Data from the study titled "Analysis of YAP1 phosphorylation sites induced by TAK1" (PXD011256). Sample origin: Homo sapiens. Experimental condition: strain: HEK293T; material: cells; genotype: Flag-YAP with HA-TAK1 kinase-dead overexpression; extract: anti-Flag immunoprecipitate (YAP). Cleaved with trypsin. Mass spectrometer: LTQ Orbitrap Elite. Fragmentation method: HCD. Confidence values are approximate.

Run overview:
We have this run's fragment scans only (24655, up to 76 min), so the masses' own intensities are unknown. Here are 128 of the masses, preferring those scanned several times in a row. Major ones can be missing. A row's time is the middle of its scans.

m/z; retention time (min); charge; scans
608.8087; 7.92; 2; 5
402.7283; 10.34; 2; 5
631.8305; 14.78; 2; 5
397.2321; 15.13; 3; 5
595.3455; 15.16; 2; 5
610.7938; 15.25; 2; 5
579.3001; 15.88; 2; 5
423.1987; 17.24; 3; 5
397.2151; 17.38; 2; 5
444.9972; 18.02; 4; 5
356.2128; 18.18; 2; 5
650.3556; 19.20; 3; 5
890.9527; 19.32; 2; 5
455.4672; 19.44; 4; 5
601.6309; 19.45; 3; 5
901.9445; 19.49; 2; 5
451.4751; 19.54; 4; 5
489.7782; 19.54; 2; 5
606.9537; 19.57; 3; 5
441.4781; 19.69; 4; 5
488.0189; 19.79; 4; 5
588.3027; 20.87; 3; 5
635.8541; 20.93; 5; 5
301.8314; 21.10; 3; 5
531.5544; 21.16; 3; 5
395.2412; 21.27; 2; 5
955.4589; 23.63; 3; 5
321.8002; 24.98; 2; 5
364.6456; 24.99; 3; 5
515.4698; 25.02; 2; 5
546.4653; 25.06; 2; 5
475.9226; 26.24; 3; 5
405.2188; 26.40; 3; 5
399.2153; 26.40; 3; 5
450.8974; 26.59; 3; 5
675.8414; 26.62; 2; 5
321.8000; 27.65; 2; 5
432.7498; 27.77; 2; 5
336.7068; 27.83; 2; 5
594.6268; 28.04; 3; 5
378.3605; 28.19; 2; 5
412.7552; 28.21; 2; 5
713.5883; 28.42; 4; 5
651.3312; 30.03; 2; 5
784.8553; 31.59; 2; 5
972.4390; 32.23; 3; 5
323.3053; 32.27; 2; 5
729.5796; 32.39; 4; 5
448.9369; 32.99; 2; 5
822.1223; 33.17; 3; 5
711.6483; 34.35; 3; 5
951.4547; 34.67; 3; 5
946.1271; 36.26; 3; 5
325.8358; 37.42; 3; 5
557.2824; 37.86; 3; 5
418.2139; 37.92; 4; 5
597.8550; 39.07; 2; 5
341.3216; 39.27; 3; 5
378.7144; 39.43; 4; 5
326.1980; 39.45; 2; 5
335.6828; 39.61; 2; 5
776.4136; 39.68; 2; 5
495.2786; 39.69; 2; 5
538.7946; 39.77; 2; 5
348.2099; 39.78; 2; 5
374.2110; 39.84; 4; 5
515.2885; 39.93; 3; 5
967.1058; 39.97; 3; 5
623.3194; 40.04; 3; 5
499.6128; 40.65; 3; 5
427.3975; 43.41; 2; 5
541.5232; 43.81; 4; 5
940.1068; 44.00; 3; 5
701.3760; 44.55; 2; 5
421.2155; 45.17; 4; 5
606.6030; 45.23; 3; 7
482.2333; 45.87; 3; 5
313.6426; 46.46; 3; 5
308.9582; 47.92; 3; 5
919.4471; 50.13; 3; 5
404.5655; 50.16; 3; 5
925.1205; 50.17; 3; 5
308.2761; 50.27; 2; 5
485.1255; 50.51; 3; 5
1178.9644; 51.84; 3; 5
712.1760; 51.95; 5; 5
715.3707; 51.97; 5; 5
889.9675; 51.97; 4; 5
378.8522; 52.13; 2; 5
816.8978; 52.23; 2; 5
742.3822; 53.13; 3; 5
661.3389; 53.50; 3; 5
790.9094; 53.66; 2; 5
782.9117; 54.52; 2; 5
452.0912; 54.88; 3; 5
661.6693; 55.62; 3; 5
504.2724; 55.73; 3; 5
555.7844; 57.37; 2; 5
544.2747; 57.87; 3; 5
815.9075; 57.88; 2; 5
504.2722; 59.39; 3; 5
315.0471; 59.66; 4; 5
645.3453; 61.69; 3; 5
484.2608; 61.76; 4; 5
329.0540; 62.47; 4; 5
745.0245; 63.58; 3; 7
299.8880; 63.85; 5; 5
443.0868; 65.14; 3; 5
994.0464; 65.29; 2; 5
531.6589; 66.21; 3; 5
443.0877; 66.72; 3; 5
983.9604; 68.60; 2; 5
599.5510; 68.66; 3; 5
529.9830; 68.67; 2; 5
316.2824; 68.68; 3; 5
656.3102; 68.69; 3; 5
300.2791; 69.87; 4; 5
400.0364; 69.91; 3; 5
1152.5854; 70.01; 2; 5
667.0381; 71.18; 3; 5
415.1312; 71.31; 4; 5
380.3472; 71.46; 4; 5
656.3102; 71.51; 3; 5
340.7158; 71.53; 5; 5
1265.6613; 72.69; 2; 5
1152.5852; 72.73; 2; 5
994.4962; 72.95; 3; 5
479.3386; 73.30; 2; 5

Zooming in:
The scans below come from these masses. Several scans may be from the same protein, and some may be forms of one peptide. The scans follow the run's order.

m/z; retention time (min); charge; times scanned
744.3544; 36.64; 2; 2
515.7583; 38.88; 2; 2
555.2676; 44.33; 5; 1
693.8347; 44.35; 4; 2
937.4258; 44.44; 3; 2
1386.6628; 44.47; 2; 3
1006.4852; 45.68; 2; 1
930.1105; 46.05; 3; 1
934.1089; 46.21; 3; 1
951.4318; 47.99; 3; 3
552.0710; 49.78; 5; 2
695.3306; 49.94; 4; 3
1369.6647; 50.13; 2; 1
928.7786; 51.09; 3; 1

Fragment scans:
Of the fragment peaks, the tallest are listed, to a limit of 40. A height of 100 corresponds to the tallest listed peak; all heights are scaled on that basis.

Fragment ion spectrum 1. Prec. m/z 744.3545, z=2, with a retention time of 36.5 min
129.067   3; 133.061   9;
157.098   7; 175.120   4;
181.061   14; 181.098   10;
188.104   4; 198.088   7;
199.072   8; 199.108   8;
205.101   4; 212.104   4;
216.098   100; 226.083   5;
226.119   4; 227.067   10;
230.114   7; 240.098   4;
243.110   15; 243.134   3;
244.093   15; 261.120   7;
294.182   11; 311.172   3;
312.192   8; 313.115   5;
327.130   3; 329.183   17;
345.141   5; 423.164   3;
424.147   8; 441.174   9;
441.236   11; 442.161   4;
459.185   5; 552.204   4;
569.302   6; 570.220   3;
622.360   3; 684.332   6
Interpretation: SQLPTLEQDGGTQN
Match confidence: 0.85
Other contenders: none close
Protein: Transcriptional coactivator YAP1 (YAP1, P46937)
Annotation: 133.061 y1; 261.120 y2; 216.098 b2; 329.183 b3; 243.110 y2-H2O; 244.093 y2-NH3; 345.141 y3-NH3; 459.185 y5-NH3; 198.088 b2-H2O; 199.072 b2-NH3; 311.172 b3-H2O; 622.360 b6-H2O; 188.104 a2; 181.098 internal PT-H2O; 199.108 internal PT; 212.104 internal TQ-H2O; 230.114 internal TQ; 243.134 internal LE; 294.182 internal LPT-H2O; 312.192 internal LPT; 441.236 internal PTLE

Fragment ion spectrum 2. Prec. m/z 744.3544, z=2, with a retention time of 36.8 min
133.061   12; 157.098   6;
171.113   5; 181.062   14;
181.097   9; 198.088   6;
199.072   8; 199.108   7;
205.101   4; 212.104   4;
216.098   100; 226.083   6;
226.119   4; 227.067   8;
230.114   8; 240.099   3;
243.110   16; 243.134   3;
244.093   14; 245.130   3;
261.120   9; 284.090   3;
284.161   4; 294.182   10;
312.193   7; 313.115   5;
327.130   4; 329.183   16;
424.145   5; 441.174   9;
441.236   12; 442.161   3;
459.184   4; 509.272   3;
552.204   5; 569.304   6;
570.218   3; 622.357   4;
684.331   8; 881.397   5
The same precursor as scan 1 and at about the same time. The peaks in common include that scan's b2, b3, y1 and y2.
Interpretation: SQLPTLEQDGGTQN
Match confidence: 0.85
Other contenders: none close
Protein: Transcriptional coactivator YAP1 (YAP1, P46937)
Annotation: 133.061 y1; 261.120 y2; 216.098 b2; 329.183 b3; 243.110 y2-H2O; 244.093 y2-NH3; 459.184 y5-NH3; 198.088 b2-H2O; 199.072 b2-NH3; 509.272 b5-H2O; 622.357 b6-H2O; 171.113 internal PT-CO; 181.097 internal PT-H2O; 199.108 internal PT; 212.104 internal TQ-H2O; 230.114 internal TQ; 243.134 internal LE; 294.182 internal LPT-H2O; 312.193 internal LPT; 441.236 internal PTLE

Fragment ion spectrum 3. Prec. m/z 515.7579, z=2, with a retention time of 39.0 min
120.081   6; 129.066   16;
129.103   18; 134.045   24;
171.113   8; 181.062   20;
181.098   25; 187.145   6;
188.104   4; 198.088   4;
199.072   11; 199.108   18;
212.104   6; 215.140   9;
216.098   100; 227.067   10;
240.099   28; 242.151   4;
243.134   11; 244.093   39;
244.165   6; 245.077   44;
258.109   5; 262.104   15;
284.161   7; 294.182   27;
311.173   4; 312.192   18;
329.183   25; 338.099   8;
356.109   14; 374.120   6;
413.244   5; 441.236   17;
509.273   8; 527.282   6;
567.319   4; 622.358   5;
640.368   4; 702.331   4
Interpretation: SQLPTLEQD
Match confidence: 0.99
Other contenders: none close
Protein: Transcriptional coactivator YAP1 (YAP1, P46937)
Annotation: 134.045 y1; 262.104 y2; 702.331 y6; 216.098 b2; 329.183 b3; 527.282 b5; 640.368 b6; 244.093 y2-H2O; 245.077 y2-NH3; 374.120 y3-NH3; 198.088 b2-H2O; 199.072 b2-NH3; 311.173 b3-H2O; 509.273 b5-H2O; 622.358 b6-H2O; 188.104 a2; 171.113 internal PT-CO; 181.098 internal PT-H2O; 187.145 internal TL-CO; 199.108 internal PT; 215.140 internal TL; 240.099 internal EQ-H2O; 242.151 internal QL; 243.134 internal LE; 258.109 internal EQ; 294.182 internal LPT-H2O; 312.192 internal LPT; 441.236 internal PTLE

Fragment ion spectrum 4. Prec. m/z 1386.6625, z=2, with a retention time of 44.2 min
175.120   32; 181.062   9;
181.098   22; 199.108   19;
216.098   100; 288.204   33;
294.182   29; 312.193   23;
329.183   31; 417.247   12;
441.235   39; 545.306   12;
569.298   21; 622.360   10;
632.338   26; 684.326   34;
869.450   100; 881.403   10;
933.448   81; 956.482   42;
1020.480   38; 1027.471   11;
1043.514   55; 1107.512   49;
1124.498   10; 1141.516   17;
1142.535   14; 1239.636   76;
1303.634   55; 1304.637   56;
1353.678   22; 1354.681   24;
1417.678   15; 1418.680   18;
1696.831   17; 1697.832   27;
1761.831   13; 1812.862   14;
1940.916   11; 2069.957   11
Against scan 1, the neutral mass is about 1284.62 Da heavier. Shared peaks include scan 1's b2 and b3. Shifted by that mass: scan 1's y1 to 1417.678 (y13 here).
Interpretation: SQLPTLEQDGGTQNPVSSPGM[Oxidation]SQELR
Match confidence: 0.90
Other contenders: none close
Protein: Transcriptional coactivator YAP1 (YAP1, P46937)
Annotation: 175.120 y1; 288.204 y2; 417.247 y3; 545.306 y4; 632.338 y5; 933.448 y8; 1020.480 y9; 1107.512 y10; 1303.634 y12; 1417.678 y13; 216.098 b2; 329.183 b3; 869.450 y8-CH4SO; 956.482 y9-CH4SO; 1043.514 y10-CH4SO; 1239.636 y12-CH4SO; 1353.678 y13-CH4SO; 1696.831 y17-CH4SO; 622.360 b6-H2O; 294.182 internal LPT-H2O; 312.193 internal LPT; 441.235 internal PTLE; 569.298 internal PTLEQ; 684.326 internal PTLEQD; 1304.637 y12 M+1; 1354.681 y13-CH4SO M+1; 1418.680 y13 M+1; 1697.832 y17-CH4SO M+1

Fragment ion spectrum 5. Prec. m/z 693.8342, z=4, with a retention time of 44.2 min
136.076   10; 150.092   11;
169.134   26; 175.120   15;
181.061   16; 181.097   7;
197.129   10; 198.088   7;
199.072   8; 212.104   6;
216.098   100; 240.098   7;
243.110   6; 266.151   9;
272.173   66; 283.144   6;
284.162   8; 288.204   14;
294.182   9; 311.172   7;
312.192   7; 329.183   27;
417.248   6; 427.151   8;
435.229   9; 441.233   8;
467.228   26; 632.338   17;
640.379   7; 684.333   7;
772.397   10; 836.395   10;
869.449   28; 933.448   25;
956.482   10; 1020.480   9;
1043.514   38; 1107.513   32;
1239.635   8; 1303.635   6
The same neutral mass as scan 4, at another charge and at about the same time. Shared peaks include scan 4's y1, y2, y3, y5, y8, y9, y10 and y12.
Interpretation: SQLPTLEQDGGTQNPVSSPGM[Oxidation]SQELR
Match confidence: 0.90
Other contenders: none close
Protein: Transcriptional coactivator YAP1 (YAP1, P46937)
Annotation: 175.120 y1; 288.204 y2; 417.248 y3; 632.338 y5; 836.395 y7; 933.448 y8; 467.228 y8++; 1020.480 y9; 1107.513 y10; 1303.635 y12; 216.098 b2; 329.183 b3; 772.397 y7-CH4SO; 869.449 y8-CH4SO; 435.229 y8-CH4SO++; 956.482 y9-CH4SO; 1043.514 y10-CH4SO; 1239.635 y12-CH4SO; 198.088 b2-H2O; 199.072 b2-NH3; 311.172 b3-H2O; 169.134 internal PV-CO; 197.129 internal PV; 212.104 internal NP; 243.110 internal QN; 266.151 internal PVS-H2O; 284.162 internal PVS; 294.182 internal LPT-H2O; 312.192 internal LPT; 441.233 internal PTLE

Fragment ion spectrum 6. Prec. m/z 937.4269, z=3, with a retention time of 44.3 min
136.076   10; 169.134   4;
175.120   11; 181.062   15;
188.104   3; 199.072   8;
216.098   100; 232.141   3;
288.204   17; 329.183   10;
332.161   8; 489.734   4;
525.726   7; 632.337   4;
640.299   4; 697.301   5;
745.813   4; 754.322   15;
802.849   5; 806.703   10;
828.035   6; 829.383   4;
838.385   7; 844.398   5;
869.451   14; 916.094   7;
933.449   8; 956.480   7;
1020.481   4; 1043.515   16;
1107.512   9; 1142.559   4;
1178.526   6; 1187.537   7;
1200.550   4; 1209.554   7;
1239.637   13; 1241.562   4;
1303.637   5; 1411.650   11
Interpretation: SQLPTLEQDGGTQNPVSSPGM[Oxidation]SQELR + a calcium ion in place of two protons (+37.947 Da) (site open)
Match confidence: 0.35
Other contenders: SQLPTLEQDGGTQNPVSSP[Oxidation]GMSQELR plus a calcium ion in place of two protons (+37.947 Da), site not determined, 0.05
Positional isomers that this scan does not fully resolve.
Protein: Transcriptional coactivator YAP1 (YAP1, P46937), if the peptide is right
Annotation, assuming the first: 175.120 y1; 288.204 y2; 632.337 y5; 933.449 y8; 1020.481 y9; 1107.512 y10; 1303.637 y12; 828.035 y23+++; 216.098 b2; 329.183 b3; 869.451 y8-CH4SO; 956.480 y9-CH4SO; 1043.515 y10-CH4SO; 1239.637 y12-CH4SO; 199.072 b2-NH3; 188.104 a2; 916.094 p-CH4SO+++

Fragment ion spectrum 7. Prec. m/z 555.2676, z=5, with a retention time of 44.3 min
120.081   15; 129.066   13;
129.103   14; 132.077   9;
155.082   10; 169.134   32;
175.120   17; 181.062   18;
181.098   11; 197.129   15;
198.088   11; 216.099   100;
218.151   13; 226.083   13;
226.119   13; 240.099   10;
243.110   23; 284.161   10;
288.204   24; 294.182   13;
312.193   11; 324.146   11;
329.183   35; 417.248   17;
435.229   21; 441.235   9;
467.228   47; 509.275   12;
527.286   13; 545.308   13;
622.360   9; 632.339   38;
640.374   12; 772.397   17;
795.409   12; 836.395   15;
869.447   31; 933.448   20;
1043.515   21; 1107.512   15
Same neutral mass as scan 5, in a different charge state and at about the same time. Recurring here: scan 5's y1, y2, y3, y5, y7, y8, y8++ and y10.
Interpretation: SQLPTLEQDGGTQNPVSSPGM[Oxidation]SQELR
Match confidence: 0.90
Other contenders: none close
Protein: Transcriptional coactivator YAP1 (YAP1, P46937)
Annotation: 175.120 y1; 288.204 y2; 417.248 y3; 545.308 y4; 632.339 y5; 836.395 y7; 933.448 y8; 467.228 y8++; 1107.512 y10; 216.099 b2; 329.183 b3; 527.286 b5; 640.374 b6; 772.397 y7-CH4SO; 869.447 y8-CH4SO; 435.229 y8-CH4SO++; 1043.515 y10-CH4SO; 198.088 b2-H2O; 509.275 b5-H2O; 622.360 b6-H2O; 155.082 internal PG; 169.134 internal PV-CO; 197.129 internal PV; 243.110 internal QN; 284.161 internal PVS; 294.182 internal LPT-H2O; 312.193 internal LPT; 441.235 internal PTLE

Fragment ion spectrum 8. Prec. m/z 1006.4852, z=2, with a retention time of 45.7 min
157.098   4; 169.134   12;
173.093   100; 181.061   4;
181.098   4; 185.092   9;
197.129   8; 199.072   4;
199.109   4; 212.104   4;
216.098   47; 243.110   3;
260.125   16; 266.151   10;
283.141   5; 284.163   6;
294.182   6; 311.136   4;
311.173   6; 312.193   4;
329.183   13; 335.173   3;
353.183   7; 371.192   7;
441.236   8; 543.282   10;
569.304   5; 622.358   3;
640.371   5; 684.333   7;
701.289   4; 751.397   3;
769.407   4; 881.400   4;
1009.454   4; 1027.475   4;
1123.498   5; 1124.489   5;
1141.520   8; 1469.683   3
Against scan 3, this peptide measures about 981.45 Da heavier. Recurring here: that scan's b2, b3 and b6.
Interpretation: SQLPTLEQDGGTQNPVSSPG
Match confidence: 0.90
Other contenders: none close
Protein: Transcriptional coactivator YAP1 (YAP1, P46937)
Annotation: 173.093 y2; 260.125 y3; 543.282 y6; 216.098 b2; 329.183 b3; 640.371 b6; 769.407 b7; 1469.683 b14; 199.072 b2-NH3; 311.173 b3-H2O; 622.358 b6-H2O; 751.397 b7-H2O; 157.098 internal SP-CO; 169.134 internal PV-CO; 181.098 internal PT-H2O; 185.092 internal SP; 197.129 internal PV; 199.109 internal PT; 212.104 internal NP; 243.110 internal QN; 266.151 internal PVS-H2O; 284.163 internal PVS; 294.182 internal LPT-H2O; 312.193 internal LPT; 353.183 internal LEQ-H2O; 371.192 internal LEQ; 441.236 internal PTLE

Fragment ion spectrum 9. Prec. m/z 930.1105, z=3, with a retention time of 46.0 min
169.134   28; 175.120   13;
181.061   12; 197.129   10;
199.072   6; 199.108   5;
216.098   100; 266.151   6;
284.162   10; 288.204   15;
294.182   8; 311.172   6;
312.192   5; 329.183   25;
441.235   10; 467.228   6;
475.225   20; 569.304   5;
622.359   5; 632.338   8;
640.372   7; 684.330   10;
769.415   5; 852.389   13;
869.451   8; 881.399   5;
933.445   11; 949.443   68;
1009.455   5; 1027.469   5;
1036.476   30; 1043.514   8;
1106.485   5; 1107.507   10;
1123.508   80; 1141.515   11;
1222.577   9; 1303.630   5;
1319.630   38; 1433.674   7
Relative to scan 4, the neutral mass is about 16.00 Da heavier. Shared peaks include scan 4's b2, b3, y1, y2 and y5. Shifted by that mass: that scan's y8 to 949.443, y9 to 1036.476, y10 to 1123.508, y12 to 1319.630, y13 to 1433.674.
Interpretation: SQLPTLEQDGGTQNPVSSPGM[Dioxidation]SQELR
Match confidence: 0.85
Other contenders: none close
Protein: Transcriptional coactivator YAP1 (YAP1, P46937)
Annotation: 175.120 y1; 288.204 y2; 632.338 y5; 852.389 y7; 949.443 y8; 475.225 y8++; 1036.476 y9; 1123.508 y10; 1222.577 y11; 1319.630 y12; 1433.674 y13; 216.098 b2; 329.183 b3; 640.372 b6; 769.415 b7; 1106.485 y10-NH3; 199.072 b2-NH3; 311.172 b3-H2O; 622.359 b6-H2O; 169.134 internal PV-CO; 197.129 internal PV; 199.108 internal PT; 266.151 internal PVS-H2O; 284.162 internal PVS; 294.182 internal LPT-H2O; 312.192 internal LPT; 441.235 internal PTLE

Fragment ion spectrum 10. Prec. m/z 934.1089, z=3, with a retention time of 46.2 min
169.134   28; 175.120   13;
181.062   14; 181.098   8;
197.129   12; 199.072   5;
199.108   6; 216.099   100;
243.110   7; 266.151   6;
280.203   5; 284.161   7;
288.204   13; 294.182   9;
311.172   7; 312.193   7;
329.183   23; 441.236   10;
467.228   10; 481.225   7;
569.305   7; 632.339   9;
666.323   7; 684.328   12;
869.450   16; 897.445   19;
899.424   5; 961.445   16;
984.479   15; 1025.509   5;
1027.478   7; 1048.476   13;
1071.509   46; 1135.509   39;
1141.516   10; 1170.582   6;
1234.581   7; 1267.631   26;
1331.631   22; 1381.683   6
Interpretation: unidentified

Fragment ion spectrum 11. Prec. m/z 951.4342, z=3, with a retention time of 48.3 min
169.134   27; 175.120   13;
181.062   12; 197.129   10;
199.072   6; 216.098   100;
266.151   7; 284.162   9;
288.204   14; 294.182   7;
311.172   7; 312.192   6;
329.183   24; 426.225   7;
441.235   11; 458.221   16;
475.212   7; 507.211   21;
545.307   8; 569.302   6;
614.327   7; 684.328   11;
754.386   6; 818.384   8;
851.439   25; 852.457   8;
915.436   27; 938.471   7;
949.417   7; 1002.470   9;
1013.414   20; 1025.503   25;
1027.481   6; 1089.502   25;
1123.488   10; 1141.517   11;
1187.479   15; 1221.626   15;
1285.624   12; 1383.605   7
Against scan 4, this peptide measures about 79.97 Da heavier. The peaks in common include scan 4's b2, b3, y1, y2 and y4. Moved by the same mass: that scan's y8 to 1013.414, y10 to 1187.479, y12 to 1383.605.
Interpretation: SQLPTLEQDGGTQNPVSSPGM[Oxidation]S[Phospho]QELR
Match confidence: 0.85
Other contenders: none close
Protein: Transcriptional coactivator YAP1 (YAP1, P46937)
Annotation: 175.120 y1; 288.204 y2; 545.307 y4; 1013.414 y8; 507.211 y8++; 1187.479 y10; 1383.605 y12; 216.098 b2; 329.183 b3; 614.327 y5-H3PO4; 818.384 y7-H3PO4; 915.436 y8-H3PO4; 949.417 y8-CH4SO; 458.221 y8-H3PO4++; 475.212 y8-CH4SO++; 1002.470 y9-H3PO4; 1089.502 y10-H3PO4; 1123.488 y10-CH4SO; 1285.624 y12-H3PO4; 199.072 b2-NH3; 311.172 b3-H2O; 169.134 internal PV-CO; 197.129 internal PV; 266.151 internal PVS-H2O; 284.162 internal PVS; 294.182 internal LPT-H2O; 312.192 internal LPT; 441.235 internal PTLE

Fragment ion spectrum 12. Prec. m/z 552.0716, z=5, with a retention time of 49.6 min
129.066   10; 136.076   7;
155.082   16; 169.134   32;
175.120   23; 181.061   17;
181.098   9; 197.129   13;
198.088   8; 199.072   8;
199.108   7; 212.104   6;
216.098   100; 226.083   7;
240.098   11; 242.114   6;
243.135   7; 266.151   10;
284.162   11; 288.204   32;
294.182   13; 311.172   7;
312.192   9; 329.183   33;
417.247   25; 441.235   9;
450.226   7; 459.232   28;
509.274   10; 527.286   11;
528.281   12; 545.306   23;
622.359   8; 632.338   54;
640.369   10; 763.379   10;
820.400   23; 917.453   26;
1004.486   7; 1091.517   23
Against scan 7, the neutral mass is about 15.98 Da lighter. Recurring here: that scan's b3, b5, b6, y1, y2, y3, y4 and y5. Shifted by that mass, divided by the ion's charge: scan 7's y7 to 820.400, y8 to 917.453, y8++ to 459.232, y10 to 1091.517.
Interpretation: SQLPTLEQDGGTQNPVSSPGMSQELR
Match confidence: 0.99
Other contenders: none close
Protein: Transcriptional coactivator YAP1 (YAP1, P46937)
Annotation: 175.120 y1; 288.204 y2; 417.247 y3; 545.306 y4; 632.338 y5; 763.379 y6; 820.400 y7; 917.453 y8; 459.232 y8++; 1004.486 y9; 1091.517 y10; 216.098 b2; 329.183 b3; 527.286 b5; 640.369 b6; 528.281 y4-NH3; 450.226 y8-H2O++; 198.088 b2-H2O; 199.072 b2-NH3; 311.172 b3-H2O; 509.274 b5-H2O; 622.359 b6-H2O; 155.082 internal PG; 169.134 internal PV-CO; 181.098 internal PT-H2O; 197.129 internal PV; 199.108 internal PT; 212.104 internal NP; 242.114 internal SPG; 243.135 internal LE; 266.151 internal PVS-H2O; 284.162 internal PVS; 294.182 internal LPT-H2O; 312.192 internal LPT; 441.235 internal PTLE

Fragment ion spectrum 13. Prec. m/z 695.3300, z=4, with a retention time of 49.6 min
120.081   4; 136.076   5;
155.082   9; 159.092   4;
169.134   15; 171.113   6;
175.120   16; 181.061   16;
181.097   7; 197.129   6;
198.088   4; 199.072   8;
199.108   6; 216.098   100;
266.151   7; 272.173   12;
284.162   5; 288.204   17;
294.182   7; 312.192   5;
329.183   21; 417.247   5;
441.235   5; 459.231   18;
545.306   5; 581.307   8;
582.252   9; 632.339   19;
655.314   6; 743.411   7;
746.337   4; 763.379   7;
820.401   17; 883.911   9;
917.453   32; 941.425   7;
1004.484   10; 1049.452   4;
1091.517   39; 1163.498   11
Interpretation: no confident match

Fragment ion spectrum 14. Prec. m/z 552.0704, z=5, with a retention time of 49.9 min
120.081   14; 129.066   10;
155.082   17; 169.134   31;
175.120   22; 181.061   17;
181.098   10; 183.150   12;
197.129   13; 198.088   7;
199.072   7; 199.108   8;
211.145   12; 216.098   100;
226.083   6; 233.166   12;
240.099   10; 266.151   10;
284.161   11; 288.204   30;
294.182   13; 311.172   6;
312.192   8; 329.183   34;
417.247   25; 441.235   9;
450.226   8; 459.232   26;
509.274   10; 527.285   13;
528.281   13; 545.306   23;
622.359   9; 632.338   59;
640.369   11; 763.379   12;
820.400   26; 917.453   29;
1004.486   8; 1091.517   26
Same precursor as scan 12 and at about the same time. The peaks in common include scan 12's y4, y5, y6, y7, y8, y8++, y9 and y10.
Interpretation: SQLPTLEQDGGTQNPVSSPGMSQELR
Match confidence: 0.99
Other contenders: none close
Protein: Transcriptional coactivator YAP1 (YAP1, P46937)
Annotation: 175.120 y1; 288.204 y2; 417.247 y3; 545.306 y4; 632.338 y5; 763.379 y6; 820.400 y7; 917.453 y8; 459.232 y8++; 1004.486 y9; 1091.517 y10; 216.098 b2; 329.183 b3; 527.285 b5; 640.369 b6; 528.281 y4-NH3; 450.226 y8-H2O++; 198.088 b2-H2O; 199.072 b2-NH3; 311.172 b3-H2O; 509.274 b5-H2O; 622.359 b6-H2O; 155.082 internal PG; 169.134 internal PV-CO; 181.098 internal PT-H2O; 183.150 internal LP-CO; 197.129 internal PV; 199.108 internal PT; 211.145 internal LP; 266.151 internal PVS-H2O; 284.161 internal PVS; 294.182 internal LPT-H2O; 312.192 internal LPT; 441.235 internal PTLE

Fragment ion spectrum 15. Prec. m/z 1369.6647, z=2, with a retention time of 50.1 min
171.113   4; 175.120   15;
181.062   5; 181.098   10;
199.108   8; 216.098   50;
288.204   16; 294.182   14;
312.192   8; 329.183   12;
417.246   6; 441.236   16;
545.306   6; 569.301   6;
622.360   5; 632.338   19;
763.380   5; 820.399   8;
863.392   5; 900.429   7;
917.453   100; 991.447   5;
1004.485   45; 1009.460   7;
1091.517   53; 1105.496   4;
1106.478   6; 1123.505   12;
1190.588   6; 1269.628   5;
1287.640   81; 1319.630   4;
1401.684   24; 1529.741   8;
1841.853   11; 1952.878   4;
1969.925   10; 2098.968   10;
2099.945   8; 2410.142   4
Interpretation: SQLPTLEQD[Dehydrated]GGTQNPVSSPGMSQELR
Match confidence: 0.45
Other contenders: SQLPTLEQDGGT[Dehydrated]QNPVSSPGMSQELR, 0.45
Positional isomers that this scan does not fully resolve.
Protein: Transcriptional coactivator YAP1 (YAP1, P46937)
Annotation, assuming the first: 175.120 y1; 288.204 y2; 417.246 y3; 545.306 y4; 632.338 y5; 763.380 y6; 820.399 y7; 917.453 y8; 1004.485 y9; 1091.517 y10; 1190.588 y11; 1287.640 y12; 1401.684 y13; 1529.741 y14; 1841.853 y18; 1969.925 y19; 2098.968 y20; 2410.142 y23; 216.098 b2; 329.183 b3; 900.429 y8-NH3; 1269.628 y12-H2O; 1952.878 y19-NH3; 622.360 b6-H2O; 1319.630 b13-H2O; 171.113 internal PT-CO; 181.098 internal PT-H2O; 199.108 internal PT; 294.182 internal LPT-H2O; 312.192 internal LPT; 441.236 internal PTLE

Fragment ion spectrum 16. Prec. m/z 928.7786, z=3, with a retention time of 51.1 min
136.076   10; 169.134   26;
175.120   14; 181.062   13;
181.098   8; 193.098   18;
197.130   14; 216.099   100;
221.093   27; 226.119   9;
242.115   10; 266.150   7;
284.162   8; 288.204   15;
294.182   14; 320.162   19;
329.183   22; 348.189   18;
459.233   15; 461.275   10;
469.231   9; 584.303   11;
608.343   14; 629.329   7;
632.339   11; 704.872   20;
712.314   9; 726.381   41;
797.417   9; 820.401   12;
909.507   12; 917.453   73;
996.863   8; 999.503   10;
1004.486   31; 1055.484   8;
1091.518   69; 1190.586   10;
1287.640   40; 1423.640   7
Interpretation: SQLPT[Formyl]LEQDGGTQNPVSSPGMSQELR
Match confidence: 0.30
Other contenders: SQLPTLEQDGGT[Formyl]QNPVSSPGMSQELR, 0.05
Positional isomers that this scan does not fully resolve.
Protein: Transcriptional coactivator YAP1 (YAP1, P46937), if the peptide is right
Annotation, assuming the first: 175.120 y1; 288.204 y2; 632.339 y5; 820.401 y7; 917.453 y8; 459.233 y8++; 1004.486 y9; 1091.518 y10; 1190.586 y11; 1287.640 y12; 216.099 b2; 329.183 b3; 169.134 internal PV-CO; 197.130 internal PV; 242.115 internal SPG; 266.150 internal PVS-H2O; 284.162 internal PVS; 469.231 internal PT[Formyl]LE; 712.314 internal PT[Formyl]LEQD

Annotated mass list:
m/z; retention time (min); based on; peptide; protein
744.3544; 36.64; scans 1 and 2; SQLPTLEQDGGTQN; YAP1
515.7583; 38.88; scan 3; SQLPTLEQD; YAP1
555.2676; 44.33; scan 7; SQLPTLEQDGGTQNPVSSPGM[Oxidation]SQELR; YAP1
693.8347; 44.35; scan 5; SQLPTLEQDGGTQNPVSSPGM[Oxidation]SQELR; YAP1
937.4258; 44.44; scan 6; SQLPTLEQDGGTQNPVSSPGM[Oxidation]SQELR plus a calcium ion in place of two protons (+37.947 Da), site not determined (only a guess); YAP1, if the peptide is right
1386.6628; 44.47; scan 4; SQLPTLEQDGGTQNPVSSPGM[Oxidation]SQELR; YAP1
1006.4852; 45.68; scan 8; SQLPTLEQDGGTQNPVSSPG; YAP1
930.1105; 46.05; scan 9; SQLPTLEQDGGTQNPVSSPGM[Dioxidation]SQELR; YAP1
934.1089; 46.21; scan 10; unknown; -
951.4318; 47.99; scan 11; SQLPTLEQDGGTQNPVSSPGM[Oxidation]S[Phospho]QELR; YAP1
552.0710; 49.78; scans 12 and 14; SQLPTLEQDGGTQNPVSSPGMSQELR; YAP1
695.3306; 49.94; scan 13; unknown; -
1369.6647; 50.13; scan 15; SQLPTLEQD[Dehydrated]GGTQNPVSSPGMSQELR (site uncertain); YAP1
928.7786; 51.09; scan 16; SQLPT[Formyl]LEQDGGTQNPVSSPGMSQELR (only a guess); YAP1, if the peptide is right

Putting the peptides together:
- Scans 1, 2, 3, 4, 5, 7, 8, 9, 11, 12, 14 and 15: 4 peptides of Transcriptional coactivator YAP1 (YAP1, P46937). These scans cover residues 350-375 of its 504 residues. Scans 6 and 16 may belong here too.